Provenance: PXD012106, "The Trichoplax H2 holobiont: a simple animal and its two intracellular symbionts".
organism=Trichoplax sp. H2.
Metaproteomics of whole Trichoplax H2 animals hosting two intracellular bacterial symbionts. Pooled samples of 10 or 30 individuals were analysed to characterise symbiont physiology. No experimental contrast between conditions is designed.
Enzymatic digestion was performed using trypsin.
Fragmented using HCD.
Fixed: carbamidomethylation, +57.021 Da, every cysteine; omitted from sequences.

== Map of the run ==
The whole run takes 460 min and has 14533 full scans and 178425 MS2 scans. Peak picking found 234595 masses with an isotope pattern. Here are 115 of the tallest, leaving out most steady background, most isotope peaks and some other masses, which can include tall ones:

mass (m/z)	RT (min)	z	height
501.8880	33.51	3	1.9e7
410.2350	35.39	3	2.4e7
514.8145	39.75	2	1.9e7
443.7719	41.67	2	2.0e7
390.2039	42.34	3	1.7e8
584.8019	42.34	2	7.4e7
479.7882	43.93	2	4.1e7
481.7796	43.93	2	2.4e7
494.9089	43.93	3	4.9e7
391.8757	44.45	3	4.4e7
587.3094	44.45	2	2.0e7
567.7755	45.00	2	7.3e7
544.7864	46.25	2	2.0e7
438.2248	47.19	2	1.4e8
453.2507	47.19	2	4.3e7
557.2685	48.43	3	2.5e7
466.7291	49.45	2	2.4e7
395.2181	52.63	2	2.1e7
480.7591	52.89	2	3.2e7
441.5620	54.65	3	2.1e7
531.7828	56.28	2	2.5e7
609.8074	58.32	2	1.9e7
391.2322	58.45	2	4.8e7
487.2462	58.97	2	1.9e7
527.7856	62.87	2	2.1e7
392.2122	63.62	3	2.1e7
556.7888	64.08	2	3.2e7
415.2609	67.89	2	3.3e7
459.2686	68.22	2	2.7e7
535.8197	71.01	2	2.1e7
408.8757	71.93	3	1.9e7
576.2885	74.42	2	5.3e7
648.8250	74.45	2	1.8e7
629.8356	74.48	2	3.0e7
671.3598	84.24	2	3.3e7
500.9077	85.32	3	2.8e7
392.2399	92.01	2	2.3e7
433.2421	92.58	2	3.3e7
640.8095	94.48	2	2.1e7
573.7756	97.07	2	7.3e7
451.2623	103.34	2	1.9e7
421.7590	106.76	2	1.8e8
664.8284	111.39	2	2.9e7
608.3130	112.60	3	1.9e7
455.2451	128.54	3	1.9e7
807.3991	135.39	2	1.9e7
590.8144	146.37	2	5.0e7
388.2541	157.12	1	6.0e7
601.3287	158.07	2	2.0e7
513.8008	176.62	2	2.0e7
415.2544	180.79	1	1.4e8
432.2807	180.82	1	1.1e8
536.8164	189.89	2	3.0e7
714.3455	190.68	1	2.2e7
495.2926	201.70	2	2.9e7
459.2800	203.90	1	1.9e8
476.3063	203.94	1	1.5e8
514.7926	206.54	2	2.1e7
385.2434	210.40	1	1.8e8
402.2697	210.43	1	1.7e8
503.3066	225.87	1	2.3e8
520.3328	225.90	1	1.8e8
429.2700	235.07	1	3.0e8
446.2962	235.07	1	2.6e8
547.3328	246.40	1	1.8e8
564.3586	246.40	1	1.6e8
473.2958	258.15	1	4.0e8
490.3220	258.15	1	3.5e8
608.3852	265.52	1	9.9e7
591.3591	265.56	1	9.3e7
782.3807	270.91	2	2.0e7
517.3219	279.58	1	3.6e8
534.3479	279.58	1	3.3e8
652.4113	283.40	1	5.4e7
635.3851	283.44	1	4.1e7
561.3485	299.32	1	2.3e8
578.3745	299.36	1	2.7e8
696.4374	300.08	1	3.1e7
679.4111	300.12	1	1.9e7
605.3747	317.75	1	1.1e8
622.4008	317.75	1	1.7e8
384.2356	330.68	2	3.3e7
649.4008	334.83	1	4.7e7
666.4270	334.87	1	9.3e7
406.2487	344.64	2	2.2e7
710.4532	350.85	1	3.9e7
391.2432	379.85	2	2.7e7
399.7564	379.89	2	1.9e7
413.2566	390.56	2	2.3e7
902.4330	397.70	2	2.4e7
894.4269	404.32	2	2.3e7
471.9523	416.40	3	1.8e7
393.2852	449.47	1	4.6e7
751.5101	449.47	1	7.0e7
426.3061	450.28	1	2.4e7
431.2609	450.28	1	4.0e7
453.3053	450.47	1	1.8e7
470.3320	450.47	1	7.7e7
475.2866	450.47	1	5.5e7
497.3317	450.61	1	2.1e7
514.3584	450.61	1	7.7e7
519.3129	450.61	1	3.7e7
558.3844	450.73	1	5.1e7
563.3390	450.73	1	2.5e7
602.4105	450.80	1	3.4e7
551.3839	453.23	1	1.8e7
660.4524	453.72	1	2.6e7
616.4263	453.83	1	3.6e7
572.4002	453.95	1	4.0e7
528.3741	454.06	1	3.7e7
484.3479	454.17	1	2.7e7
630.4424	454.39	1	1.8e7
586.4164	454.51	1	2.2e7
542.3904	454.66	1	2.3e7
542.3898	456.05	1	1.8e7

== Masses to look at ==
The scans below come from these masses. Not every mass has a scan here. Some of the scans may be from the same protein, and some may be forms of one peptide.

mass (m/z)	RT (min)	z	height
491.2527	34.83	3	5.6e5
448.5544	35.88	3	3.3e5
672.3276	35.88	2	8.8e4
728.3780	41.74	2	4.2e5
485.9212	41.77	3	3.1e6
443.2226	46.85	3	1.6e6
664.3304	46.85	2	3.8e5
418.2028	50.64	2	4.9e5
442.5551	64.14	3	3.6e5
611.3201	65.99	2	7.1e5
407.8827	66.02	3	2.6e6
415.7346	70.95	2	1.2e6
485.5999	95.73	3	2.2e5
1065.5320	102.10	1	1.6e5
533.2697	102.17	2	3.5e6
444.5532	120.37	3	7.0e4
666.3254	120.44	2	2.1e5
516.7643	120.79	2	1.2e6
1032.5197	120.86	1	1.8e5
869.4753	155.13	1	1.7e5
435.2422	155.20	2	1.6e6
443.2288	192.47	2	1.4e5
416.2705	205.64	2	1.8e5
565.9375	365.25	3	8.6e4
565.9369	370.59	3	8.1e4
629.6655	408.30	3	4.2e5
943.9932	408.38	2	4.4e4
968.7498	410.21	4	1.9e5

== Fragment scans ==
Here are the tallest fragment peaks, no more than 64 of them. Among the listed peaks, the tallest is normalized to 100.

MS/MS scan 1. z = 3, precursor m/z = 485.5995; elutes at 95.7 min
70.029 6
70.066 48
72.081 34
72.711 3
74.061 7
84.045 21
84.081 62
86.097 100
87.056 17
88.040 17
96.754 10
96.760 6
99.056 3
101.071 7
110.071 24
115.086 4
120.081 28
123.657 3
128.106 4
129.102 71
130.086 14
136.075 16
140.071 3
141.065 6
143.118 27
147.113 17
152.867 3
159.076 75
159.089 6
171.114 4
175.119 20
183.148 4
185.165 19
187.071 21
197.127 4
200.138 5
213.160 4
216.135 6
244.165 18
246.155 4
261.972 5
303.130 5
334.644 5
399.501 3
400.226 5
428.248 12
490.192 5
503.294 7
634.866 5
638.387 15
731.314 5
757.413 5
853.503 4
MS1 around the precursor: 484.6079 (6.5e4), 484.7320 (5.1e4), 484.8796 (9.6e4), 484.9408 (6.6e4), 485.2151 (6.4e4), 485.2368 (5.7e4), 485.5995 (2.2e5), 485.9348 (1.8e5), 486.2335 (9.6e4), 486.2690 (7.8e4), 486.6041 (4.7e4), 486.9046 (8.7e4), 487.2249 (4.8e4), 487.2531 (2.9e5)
Fragment ions: 147.113 y1, 74.061 y1^2, 244.165 y2, 428.248 y4, 638.387 y6, 853.503 y8, 634.866 y12^2, 187.071 b2, 129.102 y1-18, 130.086 y1-17, 88.040 a1, 159.076 a2, 216.135 internal SK, 303.130 internal STN, 70.066 P immonium, 84.081 K-17 immonium, 86.097 L/I immonium, 87.056 N immonium
Best candidate: DASTNISKPLPSPK (prob. 0.90)

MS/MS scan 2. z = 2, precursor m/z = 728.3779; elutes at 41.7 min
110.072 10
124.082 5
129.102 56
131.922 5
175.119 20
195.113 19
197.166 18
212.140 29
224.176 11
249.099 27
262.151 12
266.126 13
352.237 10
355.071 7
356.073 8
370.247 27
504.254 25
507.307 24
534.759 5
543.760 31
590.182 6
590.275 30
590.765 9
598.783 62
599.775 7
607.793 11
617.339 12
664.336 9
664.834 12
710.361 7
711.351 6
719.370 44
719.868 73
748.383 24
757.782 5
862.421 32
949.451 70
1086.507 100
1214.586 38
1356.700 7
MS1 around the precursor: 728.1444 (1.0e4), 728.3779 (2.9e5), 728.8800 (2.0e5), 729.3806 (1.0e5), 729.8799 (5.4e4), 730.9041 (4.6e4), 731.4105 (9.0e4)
Fragment ions: 175.119 y1, 262.151 y2, 504.254 y4, 617.339 y5, 748.383 y6, 862.421 y7, 949.451 y8, 1086.507 y9, 543.760 y9^2, 1214.586 y10, 607.793 y10^2, 664.336 y11^2, 370.247 b3, 507.307 b4, 534.759 y9-18^2, 598.783 y10-18^2, 224.176 b2-18, 352.237 b3-18, 719.370 prec-18^2, 719.868 prec-17^2, 266.126 internal QH, 110.072 H immonium, 664.834 y11^2 isotope
Best candidate: KIQHSNMLNQSR (prob. 0.99)

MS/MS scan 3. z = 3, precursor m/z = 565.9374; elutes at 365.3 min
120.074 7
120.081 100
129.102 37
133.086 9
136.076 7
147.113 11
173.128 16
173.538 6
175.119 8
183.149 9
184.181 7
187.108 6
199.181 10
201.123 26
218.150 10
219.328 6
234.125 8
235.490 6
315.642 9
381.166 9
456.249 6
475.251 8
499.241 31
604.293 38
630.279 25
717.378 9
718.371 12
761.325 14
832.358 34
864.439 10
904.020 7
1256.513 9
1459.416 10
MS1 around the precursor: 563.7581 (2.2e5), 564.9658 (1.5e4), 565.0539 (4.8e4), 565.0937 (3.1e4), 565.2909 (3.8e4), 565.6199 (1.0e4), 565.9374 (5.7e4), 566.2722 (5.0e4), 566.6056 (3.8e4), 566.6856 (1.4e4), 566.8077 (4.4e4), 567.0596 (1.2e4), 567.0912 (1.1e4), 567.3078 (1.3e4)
Fragment ions: 147.113 y1, 218.150 y2, 475.251 y4, 604.293 y5, 717.378 y6, 864.439 y7, 499.241 b4, 630.279 b5, 315.642 b5^2, 761.325 b6, 381.166 b6^2, 832.358 b7, 129.102 y1-18, 201.123 y2-17, 120.081 F immonium
Best candidate: (-17.03)-QIHHMMAFIEQEAK (prob. 0.99)

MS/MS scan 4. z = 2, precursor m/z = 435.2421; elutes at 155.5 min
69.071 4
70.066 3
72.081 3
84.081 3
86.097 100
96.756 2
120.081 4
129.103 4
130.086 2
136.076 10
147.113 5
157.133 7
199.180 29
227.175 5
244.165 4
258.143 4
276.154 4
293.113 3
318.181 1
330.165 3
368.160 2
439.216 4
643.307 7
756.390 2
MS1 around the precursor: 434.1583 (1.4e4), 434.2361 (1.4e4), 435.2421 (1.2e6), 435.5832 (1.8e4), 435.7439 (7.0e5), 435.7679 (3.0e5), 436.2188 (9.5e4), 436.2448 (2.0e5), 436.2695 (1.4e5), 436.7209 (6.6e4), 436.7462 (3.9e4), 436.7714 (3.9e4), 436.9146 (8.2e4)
Fragment ions: 147.113 y1, 276.154 y2, 439.216 y3, 643.307 y5, 756.390 y6, 227.175 b2, 129.103 y1-18, 130.086 y1-17, 258.143 y2-18, 199.180 a2, 293.113 internal YE, 318.181 internal LGF, 368.160 internal GFY, 84.081 K-17 immonium, 86.097 L/I immonium, 120.081 F immonium, 136.076 Y immonium
Best candidate: ILGFYEK (prob. 0.99)

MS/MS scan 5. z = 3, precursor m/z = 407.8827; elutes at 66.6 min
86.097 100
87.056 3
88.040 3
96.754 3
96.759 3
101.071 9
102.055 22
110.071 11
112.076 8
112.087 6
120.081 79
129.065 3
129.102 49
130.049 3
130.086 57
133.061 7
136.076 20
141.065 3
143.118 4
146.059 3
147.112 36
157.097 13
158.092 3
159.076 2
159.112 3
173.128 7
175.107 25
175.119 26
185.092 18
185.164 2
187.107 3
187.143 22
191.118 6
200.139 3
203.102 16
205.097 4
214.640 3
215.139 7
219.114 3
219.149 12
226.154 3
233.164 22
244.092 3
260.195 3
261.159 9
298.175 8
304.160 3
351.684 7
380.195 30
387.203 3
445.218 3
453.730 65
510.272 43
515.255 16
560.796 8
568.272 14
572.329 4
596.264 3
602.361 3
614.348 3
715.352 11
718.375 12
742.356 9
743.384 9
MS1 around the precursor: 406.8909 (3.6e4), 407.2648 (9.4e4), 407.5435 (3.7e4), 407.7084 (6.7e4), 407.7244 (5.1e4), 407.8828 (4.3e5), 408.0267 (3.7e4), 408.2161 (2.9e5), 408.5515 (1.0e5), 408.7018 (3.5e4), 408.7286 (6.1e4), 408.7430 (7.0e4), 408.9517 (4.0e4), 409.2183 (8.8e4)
Fragment ions: 175.119 y1, 351.684 y6^2, 380.195 y7^2, 453.730 y8^2, 510.272 y9^2, 560.796 y10^2, 203.102 b2, 158.092 y1-17, 742.356 y7-17, 445.218 y8-17^2, 185.092 b2-18, 298.175 b3-18, 515.255 b10-18^2, 175.107 a2, 101.071 internal GA-28, 129.065 internal GA, 187.143 internal TL-28, 205.097 internal FG, 215.139 internal TL, 233.164 internal LF-28, 244.092 internal NE, 261.159 internal LF, 86.097 L/I immonium, 87.056 N immonium, 102.055 E immonium, 112.087 R-17 immonium, 120.081 F immonium
Best candidate: TTLFGANEGRR (prob. 0.99)

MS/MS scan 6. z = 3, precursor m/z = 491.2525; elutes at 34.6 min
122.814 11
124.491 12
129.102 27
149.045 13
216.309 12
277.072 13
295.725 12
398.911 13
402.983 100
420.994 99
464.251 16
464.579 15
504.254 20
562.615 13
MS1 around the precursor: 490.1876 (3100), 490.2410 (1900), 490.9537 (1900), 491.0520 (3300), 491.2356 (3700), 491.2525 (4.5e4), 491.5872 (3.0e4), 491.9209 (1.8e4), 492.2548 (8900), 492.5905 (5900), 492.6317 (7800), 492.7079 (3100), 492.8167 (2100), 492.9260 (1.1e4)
Fragment ions: 504.254 y4
Best candidate: KIQHSNM(+15.99)LNQSR (prob. 0.60)

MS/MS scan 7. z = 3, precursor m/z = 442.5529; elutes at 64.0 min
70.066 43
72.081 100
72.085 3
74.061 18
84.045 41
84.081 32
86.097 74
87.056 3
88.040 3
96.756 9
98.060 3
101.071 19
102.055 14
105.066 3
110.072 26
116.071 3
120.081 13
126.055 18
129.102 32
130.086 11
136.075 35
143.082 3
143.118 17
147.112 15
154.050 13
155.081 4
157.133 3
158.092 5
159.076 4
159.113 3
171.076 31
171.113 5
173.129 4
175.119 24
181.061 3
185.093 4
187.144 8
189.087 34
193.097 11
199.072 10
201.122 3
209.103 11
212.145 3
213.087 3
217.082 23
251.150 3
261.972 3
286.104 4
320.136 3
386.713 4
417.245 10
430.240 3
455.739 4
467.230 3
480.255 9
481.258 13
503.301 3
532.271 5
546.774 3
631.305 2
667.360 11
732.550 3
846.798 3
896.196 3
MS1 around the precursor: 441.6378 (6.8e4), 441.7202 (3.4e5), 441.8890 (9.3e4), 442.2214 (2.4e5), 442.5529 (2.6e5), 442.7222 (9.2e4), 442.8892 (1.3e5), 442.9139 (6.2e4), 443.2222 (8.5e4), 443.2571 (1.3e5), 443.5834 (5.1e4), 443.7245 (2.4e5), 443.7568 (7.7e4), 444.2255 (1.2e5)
Fragment ions: 175.119 y1, 417.245 y3, 532.271 y4, 455.739 y7^2, 217.082 b2, 158.092 y1-17, 546.774 y9-17^2, 199.072 b2-18, 102.055 a1, 189.087 a2, 84.045 E-18 immonium, 86.097 L/I immonium, 88.040 D immonium, 101.071 Q immonium, 110.072 H immonium
Best candidate: ESQAHLQDLER (prob. 0.95)

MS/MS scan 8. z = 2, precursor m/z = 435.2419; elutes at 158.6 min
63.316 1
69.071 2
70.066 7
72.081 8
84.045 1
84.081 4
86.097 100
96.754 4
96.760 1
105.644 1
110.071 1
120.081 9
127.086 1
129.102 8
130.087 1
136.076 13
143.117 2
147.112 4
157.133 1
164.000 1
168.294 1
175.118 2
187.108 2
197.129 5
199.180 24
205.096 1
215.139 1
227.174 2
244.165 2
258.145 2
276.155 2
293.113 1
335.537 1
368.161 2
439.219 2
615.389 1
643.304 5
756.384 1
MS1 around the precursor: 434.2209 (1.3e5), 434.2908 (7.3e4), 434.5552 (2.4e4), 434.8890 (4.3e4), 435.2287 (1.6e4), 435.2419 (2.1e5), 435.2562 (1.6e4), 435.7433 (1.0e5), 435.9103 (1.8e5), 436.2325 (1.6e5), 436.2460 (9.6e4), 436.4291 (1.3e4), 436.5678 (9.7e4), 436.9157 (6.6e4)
The same precursor as scan 4, but 3 min later. Recurring here: scan 4's b2, y1, y2, y3, y5 and y6.
Fragment ions: 147.112 y1, 276.155 y2, 439.219 y3, 643.304 y5, 756.384 y6, 227.174 b2, 129.102 y1-18, 130.087 y1-17, 258.145 y2-18, 199.180 a2, 205.096 internal GF, 293.113 internal YE, 368.161 internal GFY, 84.045 E-18 immonium, 84.081 K-17 immonium, 86.097 L/I immonium, 120.081 F immonium, 136.076 Y immonium
Best candidate: ILGFYEK (prob. 0.98)

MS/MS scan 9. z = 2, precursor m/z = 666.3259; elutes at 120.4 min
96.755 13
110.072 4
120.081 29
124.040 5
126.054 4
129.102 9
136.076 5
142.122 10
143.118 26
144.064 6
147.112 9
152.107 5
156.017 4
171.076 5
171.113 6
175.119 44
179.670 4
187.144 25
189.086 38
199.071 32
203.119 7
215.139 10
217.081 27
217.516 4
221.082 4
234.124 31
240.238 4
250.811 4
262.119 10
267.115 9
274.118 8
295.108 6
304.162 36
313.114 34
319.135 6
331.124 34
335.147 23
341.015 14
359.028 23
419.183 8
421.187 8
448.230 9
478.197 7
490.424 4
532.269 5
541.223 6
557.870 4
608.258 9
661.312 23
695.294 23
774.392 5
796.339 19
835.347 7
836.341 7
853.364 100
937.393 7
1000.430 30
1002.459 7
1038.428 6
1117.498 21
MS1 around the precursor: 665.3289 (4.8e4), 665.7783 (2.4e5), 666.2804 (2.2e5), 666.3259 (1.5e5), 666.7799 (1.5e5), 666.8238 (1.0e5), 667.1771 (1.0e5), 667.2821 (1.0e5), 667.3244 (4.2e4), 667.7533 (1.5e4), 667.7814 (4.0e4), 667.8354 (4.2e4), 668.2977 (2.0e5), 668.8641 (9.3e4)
Fragment ions: 175.119 y1, 304.162 y2, 419.183 y3, 532.269 y4, 661.312 y5, 774.392 y6, 1117.498 y9, 215.139 b2, 541.223 b5-17, 187.144 a2
Best candidate: LTDNNLELDER (prob. 0.99)
Probable second peptide in the scan: DTNFGTSCICR [z=2] - 217.081 b2, 331.124 b3, 335.147 y2, 448.230 y3, 608.258 y4, 695.294 y5, 796.339 y6, 853.364 y7, 1000.430 y8

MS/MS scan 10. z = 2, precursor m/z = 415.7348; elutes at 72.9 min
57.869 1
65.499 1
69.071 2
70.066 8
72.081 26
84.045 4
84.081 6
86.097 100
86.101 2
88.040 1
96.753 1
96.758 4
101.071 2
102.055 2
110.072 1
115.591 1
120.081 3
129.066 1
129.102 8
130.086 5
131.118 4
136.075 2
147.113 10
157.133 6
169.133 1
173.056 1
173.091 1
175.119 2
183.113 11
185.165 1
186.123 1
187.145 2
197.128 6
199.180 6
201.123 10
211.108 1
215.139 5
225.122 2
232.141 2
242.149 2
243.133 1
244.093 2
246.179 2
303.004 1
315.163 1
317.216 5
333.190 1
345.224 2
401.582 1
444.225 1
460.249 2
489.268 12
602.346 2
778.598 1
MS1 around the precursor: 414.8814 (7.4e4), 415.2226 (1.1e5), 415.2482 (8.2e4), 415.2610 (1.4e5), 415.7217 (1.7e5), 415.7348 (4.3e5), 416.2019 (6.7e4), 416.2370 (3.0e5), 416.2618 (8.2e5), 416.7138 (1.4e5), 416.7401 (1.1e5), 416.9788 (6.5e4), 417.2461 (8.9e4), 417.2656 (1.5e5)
Fragment ions: 147.113 y1, 246.179 y2, 317.216 y3, 489.268 y5, 602.346 y6, 129.102 y1-18, 130.086 y1-17, 211.108 b2-18, 102.055 a1, 201.123 a2, 173.056 internal GD, 244.093 internal GDA, 72.081 V immonium, 84.045 E-18 immonium, 84.081 K-17 immonium, 86.097 L/I immonium, 88.040 D immonium
Best candidate: EVIGDAVK (prob. 0.95)

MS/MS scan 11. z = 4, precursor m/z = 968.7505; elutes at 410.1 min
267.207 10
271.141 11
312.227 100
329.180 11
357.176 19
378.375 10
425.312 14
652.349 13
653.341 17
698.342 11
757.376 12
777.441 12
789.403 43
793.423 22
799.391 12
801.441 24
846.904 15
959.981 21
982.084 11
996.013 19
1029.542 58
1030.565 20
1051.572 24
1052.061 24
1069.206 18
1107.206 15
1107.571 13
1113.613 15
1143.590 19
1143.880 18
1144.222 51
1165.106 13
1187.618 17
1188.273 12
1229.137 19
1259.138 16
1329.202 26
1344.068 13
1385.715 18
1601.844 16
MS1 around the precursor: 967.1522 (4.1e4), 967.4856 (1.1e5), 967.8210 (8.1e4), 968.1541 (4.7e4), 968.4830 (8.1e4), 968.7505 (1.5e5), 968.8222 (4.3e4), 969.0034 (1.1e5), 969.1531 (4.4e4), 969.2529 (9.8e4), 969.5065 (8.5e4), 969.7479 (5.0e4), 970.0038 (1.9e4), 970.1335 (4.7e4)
Fragment ions: 789.403 y7, 1030.565 y9, 1601.844 y14, 801.441 y14^2, 1229.137 y21^2, 1329.202 y23^2, 312.227 b3, 425.312 b4, 329.180 internal QSL, 357.176 internal LQD
Best candidate: VLVLQDECEQSLENIEELKSEIELLKGEVEDLK selected as M+1 (prob. 0.60)

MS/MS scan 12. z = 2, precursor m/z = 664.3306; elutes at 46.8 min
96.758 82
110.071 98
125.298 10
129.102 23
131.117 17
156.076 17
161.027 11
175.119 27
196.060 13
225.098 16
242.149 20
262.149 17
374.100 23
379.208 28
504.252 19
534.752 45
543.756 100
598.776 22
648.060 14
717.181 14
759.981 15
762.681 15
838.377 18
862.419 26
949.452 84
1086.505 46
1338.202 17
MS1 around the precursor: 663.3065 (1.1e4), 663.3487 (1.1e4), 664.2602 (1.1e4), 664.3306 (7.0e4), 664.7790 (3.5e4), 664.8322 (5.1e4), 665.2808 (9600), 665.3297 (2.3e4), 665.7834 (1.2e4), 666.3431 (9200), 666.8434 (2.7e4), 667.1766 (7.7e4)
Compared with scan 2, this peptide measures about 128.09 Da lighter. Shared peaks include that scan's y1, y2, y4, y7, y8, y9 and y9^2. Shifted by that mass: that scan's b3 to 242.149 (b2 here), b4 to 379.208 (b3 here).
Fragment ions: 175.119 y1, 262.149 y2, 504.252 y4, 862.419 y7, 949.452 y8, 1086.505 y9, 543.756 y9^2, 242.149 b2, 379.208 b3, 534.752 y9-18^2, 598.776 y10-18^2, 225.098 internal HS, 110.071 H immonium
Best candidate: IQHSNMLNQSR (prob. 0.99)

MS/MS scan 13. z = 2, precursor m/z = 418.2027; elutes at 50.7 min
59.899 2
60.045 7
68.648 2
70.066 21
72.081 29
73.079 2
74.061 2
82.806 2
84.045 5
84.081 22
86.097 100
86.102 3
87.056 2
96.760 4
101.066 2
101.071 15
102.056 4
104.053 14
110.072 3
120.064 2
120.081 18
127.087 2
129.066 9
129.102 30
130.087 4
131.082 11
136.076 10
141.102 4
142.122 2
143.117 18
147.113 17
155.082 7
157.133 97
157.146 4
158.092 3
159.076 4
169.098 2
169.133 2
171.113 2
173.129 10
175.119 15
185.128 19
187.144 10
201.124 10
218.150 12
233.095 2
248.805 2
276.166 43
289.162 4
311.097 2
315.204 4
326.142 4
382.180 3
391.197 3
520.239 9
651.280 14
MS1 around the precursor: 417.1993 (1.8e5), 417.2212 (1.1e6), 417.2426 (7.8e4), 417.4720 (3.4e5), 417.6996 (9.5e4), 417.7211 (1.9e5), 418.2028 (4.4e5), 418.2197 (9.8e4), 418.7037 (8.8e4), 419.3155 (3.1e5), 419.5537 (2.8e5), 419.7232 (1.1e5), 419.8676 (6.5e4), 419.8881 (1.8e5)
Fragment ions: 175.119 y1, 276.166 y2, 391.197 y3, 520.239 y4, 651.280 y5, 326.142 y5^2, 185.128 b2, 158.092 y1-17, 157.133 a2, 74.061 T immonium, 84.045 E-18 immonium, 86.097 L/I immonium, 102.056 E immonium, 104.053 M immonium
Best candidate: AIMEDTR (prob. 0.98)

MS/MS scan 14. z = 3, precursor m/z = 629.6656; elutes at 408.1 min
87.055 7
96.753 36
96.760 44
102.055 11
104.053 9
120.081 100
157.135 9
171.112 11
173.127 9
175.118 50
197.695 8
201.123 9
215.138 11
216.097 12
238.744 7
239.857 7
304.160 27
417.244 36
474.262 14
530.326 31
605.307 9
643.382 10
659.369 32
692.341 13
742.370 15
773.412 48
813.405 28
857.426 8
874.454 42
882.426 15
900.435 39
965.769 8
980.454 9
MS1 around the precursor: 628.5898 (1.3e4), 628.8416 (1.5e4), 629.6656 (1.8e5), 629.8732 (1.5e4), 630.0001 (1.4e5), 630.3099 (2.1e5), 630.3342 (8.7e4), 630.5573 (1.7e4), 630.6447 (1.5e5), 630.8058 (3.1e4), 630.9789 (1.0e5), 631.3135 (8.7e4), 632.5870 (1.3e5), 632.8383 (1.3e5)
Fragment ions: 175.118 y1, 304.160 y2, 417.244 y3, 530.326 y4, 659.369 y5, 773.412 y6, 874.454 y7, 742.370 b6, 813.405 b7, 900.435 b8, 857.426 y7-17, 882.426 b8-18, 201.123 a2, 215.138 internal LT, 216.097 internal TN, 87.055 N immonium, 102.055 E immonium
Best candidate: DLRDEIASLTNELLER (prob. 0.99)

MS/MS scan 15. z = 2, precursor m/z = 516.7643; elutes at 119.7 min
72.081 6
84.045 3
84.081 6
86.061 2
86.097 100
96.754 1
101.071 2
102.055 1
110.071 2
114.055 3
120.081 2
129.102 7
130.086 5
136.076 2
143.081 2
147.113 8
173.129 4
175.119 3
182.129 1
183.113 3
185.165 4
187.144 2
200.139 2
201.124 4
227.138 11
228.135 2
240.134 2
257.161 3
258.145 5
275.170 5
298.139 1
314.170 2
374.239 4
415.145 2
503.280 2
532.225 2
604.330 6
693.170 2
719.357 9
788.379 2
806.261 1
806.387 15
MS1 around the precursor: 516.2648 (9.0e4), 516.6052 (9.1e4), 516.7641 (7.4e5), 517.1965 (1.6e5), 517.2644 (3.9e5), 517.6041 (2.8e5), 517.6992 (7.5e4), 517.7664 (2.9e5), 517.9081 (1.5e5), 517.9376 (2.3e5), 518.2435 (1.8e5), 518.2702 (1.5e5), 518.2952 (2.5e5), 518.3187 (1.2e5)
Fragment ions: 147.113 y1, 275.170 y2, 374.239 y3, 503.280 y4, 604.330 y5, 719.357 y6, 806.387 y7, 114.055 b1, 227.138 b2, 314.170 b3, 129.102 y1-18, 130.086 y1-17, 257.161 y2-18, 258.145 y2-17, 788.379 y7-18, 86.061 a1, 173.129 internal LS-28, 183.113 internal LS-18, 200.139 internal VQ-28, 201.124 internal LS, 228.135 internal VQ, 72.081 V immonium, 84.045 E-18 immonium, 84.081 K-17 immonium, 86.097 L/I immonium, 101.071 Q immonium, 102.055 E immonium
Best candidate: (+42.01)-ALSDTEVQK (prob. 0.99)

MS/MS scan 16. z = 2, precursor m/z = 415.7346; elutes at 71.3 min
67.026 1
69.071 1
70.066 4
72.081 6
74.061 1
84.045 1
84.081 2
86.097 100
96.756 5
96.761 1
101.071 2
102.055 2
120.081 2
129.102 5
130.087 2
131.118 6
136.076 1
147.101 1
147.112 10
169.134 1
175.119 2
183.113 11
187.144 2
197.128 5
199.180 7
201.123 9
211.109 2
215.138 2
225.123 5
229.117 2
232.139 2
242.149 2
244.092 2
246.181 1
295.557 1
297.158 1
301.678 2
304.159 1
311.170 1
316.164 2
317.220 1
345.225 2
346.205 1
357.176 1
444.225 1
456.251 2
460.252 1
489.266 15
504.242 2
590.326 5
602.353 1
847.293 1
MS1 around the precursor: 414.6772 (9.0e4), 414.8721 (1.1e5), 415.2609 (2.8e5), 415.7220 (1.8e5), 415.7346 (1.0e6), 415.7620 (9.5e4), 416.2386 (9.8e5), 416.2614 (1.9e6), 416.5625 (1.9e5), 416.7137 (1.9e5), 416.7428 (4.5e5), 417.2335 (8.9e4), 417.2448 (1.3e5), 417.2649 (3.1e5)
Same precursor as scan 10, but 2 min earlier. Recurring here: scan 10's y1, y2, y3, y5 and y6.
Fragment ions: 147.112 y1, 246.181 y2, 317.220 y3, 489.266 y5, 602.353 y6, 301.678 y6^2, 229.117 b2, 129.102 y1-18, 130.087 y1-17, 211.109 b2-18, 102.055 a1, 201.123 a2, 244.092 internal GDA, 357.176 internal IGDA, 72.081 V immonium, 84.045 E-18 immonium, 84.081 K-17 immonium, 86.097 L/I immonium
Best candidate: EVIGDAVK (prob. 0.95)

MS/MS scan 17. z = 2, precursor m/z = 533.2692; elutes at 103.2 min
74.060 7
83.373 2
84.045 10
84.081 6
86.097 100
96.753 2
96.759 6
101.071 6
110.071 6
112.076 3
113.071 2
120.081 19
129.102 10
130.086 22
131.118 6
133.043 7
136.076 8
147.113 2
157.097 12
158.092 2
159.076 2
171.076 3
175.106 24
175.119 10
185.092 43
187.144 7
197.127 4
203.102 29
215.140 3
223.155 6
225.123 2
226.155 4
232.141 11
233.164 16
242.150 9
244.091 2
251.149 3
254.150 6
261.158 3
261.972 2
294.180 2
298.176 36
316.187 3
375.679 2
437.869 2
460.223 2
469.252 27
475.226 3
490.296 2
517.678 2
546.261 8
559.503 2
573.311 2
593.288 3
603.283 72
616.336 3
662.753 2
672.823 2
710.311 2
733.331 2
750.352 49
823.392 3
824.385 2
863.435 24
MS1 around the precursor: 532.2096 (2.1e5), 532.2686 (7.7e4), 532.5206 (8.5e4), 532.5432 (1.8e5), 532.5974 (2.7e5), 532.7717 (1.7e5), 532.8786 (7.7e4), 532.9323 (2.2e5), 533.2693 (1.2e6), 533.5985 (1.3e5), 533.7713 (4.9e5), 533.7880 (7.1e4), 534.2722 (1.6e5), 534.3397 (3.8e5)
Compared with scan 5, the neutral mass is about 156.10 Da lighter. Shared peaks include scan 5's b2 and y1. Moved by the same mass, divided by the ion's charge: that scan's y8^2 to 375.679 (y7^2 here).
Fragment ions: 175.119 y1, 232.141 y2, 475.226 y4, 546.261 y5, 603.283 y6, 750.352 y7, 375.679 y7^2, 863.435 y8, 203.102 b2, 316.187 b3, 158.092 y1-17, 733.331 y7-17, 185.092 b2-18, 298.176 b3-18, 74.060 a1, 175.106 a2, 187.144 internal TL-28, 197.127 internal TL-18, 215.140 internal TL, 233.164 internal LF-28, 244.091 internal NE, 261.158 internal LF, 84.045 E-18 immonium, 86.097 L/I immonium, 120.081 F immonium
Best candidate: TTLFGANEGR (prob. 0.99)

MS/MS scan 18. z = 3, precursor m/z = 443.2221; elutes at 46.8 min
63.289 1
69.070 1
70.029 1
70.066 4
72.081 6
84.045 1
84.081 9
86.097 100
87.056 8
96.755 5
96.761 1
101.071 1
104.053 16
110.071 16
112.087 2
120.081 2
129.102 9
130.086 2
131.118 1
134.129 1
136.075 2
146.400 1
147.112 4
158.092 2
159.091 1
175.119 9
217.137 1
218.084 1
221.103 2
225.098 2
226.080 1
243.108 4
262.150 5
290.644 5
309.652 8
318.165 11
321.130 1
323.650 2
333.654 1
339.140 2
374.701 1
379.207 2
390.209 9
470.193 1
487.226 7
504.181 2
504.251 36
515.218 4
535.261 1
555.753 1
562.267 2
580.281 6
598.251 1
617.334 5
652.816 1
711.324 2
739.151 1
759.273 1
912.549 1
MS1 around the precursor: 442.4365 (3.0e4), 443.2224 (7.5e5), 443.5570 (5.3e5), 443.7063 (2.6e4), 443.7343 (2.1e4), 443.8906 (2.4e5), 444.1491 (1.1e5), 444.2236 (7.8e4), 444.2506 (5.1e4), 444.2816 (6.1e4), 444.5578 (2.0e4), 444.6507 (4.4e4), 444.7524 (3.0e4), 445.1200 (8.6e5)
The same neutral mass as scan 12, in a different charge state and at about the same time. Recurring here: that scan's b3, y1, y2 and y4.
Fragment ions: 175.119 y1, 262.150 y2, 390.209 y3, 504.251 y4, 617.334 y5, 379.207 b3, 580.281 b5, 290.644 b5^2, 711.324 b6, 158.092 y1-17, 487.226 y4-17, 562.267 b5-18, 225.098 internal HS, 243.108 internal NQ, 321.130 internal HSN-18, 339.140 internal HSN, 84.045 Q-17 immonium, 86.097 L/I immonium, 87.056 N immonium, 101.071 Q immonium, 104.053 M immonium, 110.071 H immonium, 112.087 R-17 immonium
Best candidate: IQHSNMLNQSR (prob. 0.99)

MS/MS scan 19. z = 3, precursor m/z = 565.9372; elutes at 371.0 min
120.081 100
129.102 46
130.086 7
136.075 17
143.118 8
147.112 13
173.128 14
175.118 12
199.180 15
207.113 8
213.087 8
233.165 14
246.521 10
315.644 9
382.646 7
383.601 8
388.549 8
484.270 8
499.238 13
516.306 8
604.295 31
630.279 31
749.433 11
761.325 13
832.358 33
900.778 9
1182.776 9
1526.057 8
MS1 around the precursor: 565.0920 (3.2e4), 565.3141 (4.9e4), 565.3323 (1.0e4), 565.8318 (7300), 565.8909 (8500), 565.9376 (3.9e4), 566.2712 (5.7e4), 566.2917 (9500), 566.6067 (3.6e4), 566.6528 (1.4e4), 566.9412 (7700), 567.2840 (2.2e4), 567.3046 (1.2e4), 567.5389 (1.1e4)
The same precursor as scan 3, but 6 min later. Recurring here: scan 3's b4, b5, b5^2, b6, b7, y1 and y5.
Fragment ions: 147.112 y1, 604.295 y5, 499.238 b4, 630.279 b5, 315.644 b5^2, 761.325 b6, 832.358 b7, 129.102 y1-18, 130.086 y1-17, 207.113 b2-18, 120.081 F immonium
Best candidate: (-17.03)-QIHHMMAFIEQEAK (prob. 0.90)

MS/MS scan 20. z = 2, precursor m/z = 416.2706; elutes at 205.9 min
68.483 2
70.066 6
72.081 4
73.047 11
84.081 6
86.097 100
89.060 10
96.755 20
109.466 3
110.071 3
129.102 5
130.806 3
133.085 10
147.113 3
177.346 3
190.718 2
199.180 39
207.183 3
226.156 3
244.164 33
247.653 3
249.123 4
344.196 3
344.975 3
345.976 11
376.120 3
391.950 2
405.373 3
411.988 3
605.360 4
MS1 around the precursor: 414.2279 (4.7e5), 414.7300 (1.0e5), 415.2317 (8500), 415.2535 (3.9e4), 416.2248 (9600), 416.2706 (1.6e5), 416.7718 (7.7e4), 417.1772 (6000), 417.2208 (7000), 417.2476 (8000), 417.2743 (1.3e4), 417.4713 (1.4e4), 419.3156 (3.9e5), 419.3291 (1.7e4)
Fragment ions: 147.113 y1, 244.164 y2, 605.360 y5, 129.102 y1-18, 226.156 y2-18, 199.180 a2, 249.123 internal TF, 70.066 P immonium, 84.081 K-17 immonium, 86.097 L/I immonium
Best candidate: LLTFLPK (prob. 0.80)

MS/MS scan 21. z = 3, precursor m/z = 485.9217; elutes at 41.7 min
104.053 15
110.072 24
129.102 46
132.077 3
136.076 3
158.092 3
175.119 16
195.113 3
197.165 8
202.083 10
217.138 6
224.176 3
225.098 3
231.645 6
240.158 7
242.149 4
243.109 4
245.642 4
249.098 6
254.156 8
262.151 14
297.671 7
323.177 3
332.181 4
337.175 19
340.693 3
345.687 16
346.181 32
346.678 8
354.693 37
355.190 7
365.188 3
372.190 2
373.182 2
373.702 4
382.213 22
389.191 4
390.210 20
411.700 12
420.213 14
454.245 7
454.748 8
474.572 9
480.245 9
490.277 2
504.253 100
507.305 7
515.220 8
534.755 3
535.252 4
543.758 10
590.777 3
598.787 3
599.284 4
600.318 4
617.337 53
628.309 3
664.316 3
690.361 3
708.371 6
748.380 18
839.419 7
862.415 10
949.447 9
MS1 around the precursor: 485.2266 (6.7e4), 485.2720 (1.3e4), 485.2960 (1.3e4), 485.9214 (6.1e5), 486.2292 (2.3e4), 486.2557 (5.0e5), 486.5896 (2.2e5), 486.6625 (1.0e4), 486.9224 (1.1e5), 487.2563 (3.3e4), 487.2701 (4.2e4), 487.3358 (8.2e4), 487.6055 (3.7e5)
Same neutral mass as scan 2, at another charge and at about the same time. The peaks in common include that scan's y1, y2, y4, y5, y6, y7, y8 and y9^2.
Fragment ions: 175.119 y1, 262.151 y2, 390.210 y3, 504.253 y4, 617.337 y5, 748.380 y6, 862.415 y7, 949.447 y8, 543.758 y9^2, 507.305 b4, 254.156 b4^2, 297.671 b5^2, 354.693 b6^2, 839.419 b7, 420.213 b7^2, 158.092 y1-17, 373.182 y3-17, 534.755 y9-18^2, 598.787 y10-18^2, 224.176 b2-18, 490.277 b4-17, 245.642 b4-17^2, 345.687 b6-18^2, 346.181 b6-17^2, 411.700 b7-17^2, 480.245 prec-17^3, 202.083 internal SN, 225.098 internal HS, 242.149 internal IQ, 243.109 internal NQ, 104.053 M immonium, 110.072 H immonium, 535.252 y9-18^2 isotope, 599.284 y10-18^2 isotope
Best candidate: KIQHSNMLNQSR (prob. 0.99)

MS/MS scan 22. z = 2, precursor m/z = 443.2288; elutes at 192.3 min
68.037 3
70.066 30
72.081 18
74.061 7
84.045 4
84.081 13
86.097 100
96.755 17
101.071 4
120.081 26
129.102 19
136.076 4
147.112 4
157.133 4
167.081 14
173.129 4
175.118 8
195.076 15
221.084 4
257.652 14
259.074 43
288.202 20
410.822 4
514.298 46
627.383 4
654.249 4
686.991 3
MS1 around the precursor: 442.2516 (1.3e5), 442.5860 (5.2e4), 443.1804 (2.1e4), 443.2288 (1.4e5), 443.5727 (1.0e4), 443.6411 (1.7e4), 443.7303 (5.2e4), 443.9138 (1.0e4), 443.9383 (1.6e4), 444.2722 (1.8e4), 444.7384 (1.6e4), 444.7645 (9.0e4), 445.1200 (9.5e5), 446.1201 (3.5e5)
Fragment ions: 175.118 y1, 288.202 y2, 514.298 y4, 257.652 y4^2, 627.383 y5, 259.074 b2, 195.076 b2-64, 84.045 a1, 70.066 P immonium, 86.097 L/I immonium, 101.071 Q immonium
Best candidate: (-17.03)-QM(+15.99)LPEIR (prob. 0.99)

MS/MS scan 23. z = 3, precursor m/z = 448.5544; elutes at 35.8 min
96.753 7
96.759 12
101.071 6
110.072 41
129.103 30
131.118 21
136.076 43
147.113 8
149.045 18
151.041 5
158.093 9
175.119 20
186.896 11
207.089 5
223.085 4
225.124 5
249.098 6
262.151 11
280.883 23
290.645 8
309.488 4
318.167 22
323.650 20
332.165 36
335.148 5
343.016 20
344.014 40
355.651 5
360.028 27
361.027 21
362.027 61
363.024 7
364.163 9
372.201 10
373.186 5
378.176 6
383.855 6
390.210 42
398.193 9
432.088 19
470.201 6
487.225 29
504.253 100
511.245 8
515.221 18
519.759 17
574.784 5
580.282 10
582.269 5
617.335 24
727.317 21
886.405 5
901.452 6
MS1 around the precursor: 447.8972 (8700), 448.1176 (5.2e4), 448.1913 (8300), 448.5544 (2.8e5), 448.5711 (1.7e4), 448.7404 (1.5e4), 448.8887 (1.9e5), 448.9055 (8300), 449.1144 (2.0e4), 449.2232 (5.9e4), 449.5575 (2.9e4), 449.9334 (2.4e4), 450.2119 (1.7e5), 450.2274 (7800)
Compared with scan 12, this peptide measures about 15.99 Da heavier. Recurring here: that scan's y1, y2 and y4.
Fragment ions: 175.119 y1, 262.151 y2, 390.210 y3, 504.253 y4, 617.335 y5, 580.282 b5, 290.645 b5^2, 727.317 b6, 364.163 b6^2, 158.093 y1-17, 372.201 y3-18, 373.186 y3-17, 487.225 y4-17, 901.452 y8-64, 225.124 b2-17, 355.651 b6-17^2, 101.071 Q immonium, 110.072 H immonium
Best candidate: IQHSNM(+15.99)LNQSR (prob. 0.99)

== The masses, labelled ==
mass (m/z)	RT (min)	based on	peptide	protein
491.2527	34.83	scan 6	KIQHSNM(+15.99)LNQSR (uncertain)	V-type proton ATPase subunit E (B3RT30), if the peptide is right
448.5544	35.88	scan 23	IQHSNM(+15.99)LNQSR	V-type proton ATPase subunit E (B3RT30)
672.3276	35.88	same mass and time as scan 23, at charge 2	IQHSNM(+15.99)LNQSR	V-type proton ATPase subunit E (B3RT30)
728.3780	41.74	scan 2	KIQHSNMLNQSR	V-type proton ATPase subunit E (B3RT30)
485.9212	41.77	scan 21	KIQHSNMLNQSR	V-type proton ATPase subunit E (B3RT30)
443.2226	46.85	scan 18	IQHSNMLNQSR	V-type proton ATPase subunit E (B3RT30)
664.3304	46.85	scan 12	IQHSNMLNQSR	V-type proton ATPase subunit E (B3RT30)
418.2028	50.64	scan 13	AIMEDTR	V-type proton ATPase subunit E (B3RT30)
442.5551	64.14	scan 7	ESQAHLQDLER	Dynactin subunit 1 (B3SBW0)
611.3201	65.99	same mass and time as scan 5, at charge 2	TTLFGANEGRR	V-type proton ATPase subunit E (B3RT30)
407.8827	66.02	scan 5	TTLFGANEGRR	V-type proton ATPase subunit E (B3RT30)
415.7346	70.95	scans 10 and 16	EVIGDAVK	V-type proton ATPase subunit E (B3RT30)
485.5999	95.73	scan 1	DASTNISKPLPSPK	Dynactin subunit 1 (B3SBW0)
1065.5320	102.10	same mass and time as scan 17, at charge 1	TTLFGANEGR	V-type proton ATPase subunit E (B3RT30)
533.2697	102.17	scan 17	TTLFGANEGR	V-type proton ATPase subunit E (B3RT30)
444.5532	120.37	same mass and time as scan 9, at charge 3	LTDNNLELDER	Dynactin subunit 1 (B3SBW0)
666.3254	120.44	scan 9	LTDNNLELDER	Dynactin subunit 1 (B3SBW0)
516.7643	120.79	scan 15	(+42.01)-ALSDTEVQK	V-type proton ATPase subunit E (B3RT30)
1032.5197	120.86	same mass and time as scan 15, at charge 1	(+42.01)-ALSDTEVQK	V-type proton ATPase subunit E (B3RT30)
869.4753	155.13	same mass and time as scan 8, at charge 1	ILGFYEK	V-type proton ATPase subunit E (B3RT30)
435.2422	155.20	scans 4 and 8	ILGFYEK	V-type proton ATPase subunit E (B3RT30)
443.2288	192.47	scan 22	(-17.03)-QM(+15.99)LPEIR	V-type proton ATPase subunit E (B3RT30)
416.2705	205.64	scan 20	LLTFLPK (uncertain)	Dynactin subunit 1 (B3SBW0), if the peptide is right
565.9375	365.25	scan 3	(-17.03)-QIHHMMAFIEQEAK	V-type proton ATPase subunit E (B3RT30)
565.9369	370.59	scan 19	(-17.03)-QIHHMMAFIEQEAK	V-type proton ATPase subunit E (B3RT30)
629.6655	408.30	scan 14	DLRDEIASLTNELLER	Dynactin subunit 1 (B3SBW0)
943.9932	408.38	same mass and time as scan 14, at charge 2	DLRDEIASLTNELLER	Dynactin subunit 1 (B3SBW0)
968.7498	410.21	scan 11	VLVLQDECEQSLENIEELKSEIELLKGEVEDLK selected as M+1 (uncertain)	Dynactin subunit 1 (B3SBW0), if the peptide is right

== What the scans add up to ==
- Scans 1, 7, 9 and 14: 4 peptides of Dynactin subunit 1 (TRIADDRAFT_61755, B3SBW0, Trichoplax adhaerens). These scans cover residues 165-178, 424-434, 465-480 and 897-907 of its 1260 residues. Scans 11 and 20 may belong here too.
- Scans 2, 3, 4, 5, 8, 10, 12, 13, 15, 16, 17, 18, 19, 21, 22 and 23: 10 peptides of V-type proton ATPase subunit E (TRIADDRAFT_63784, B3RT30, Trichoplax adhaerens). These scans cover residues 2-24, 53-59, 69-80, 93-99, 146-153 and 206-223 of its 226 residues. Scan 6 may belong here too.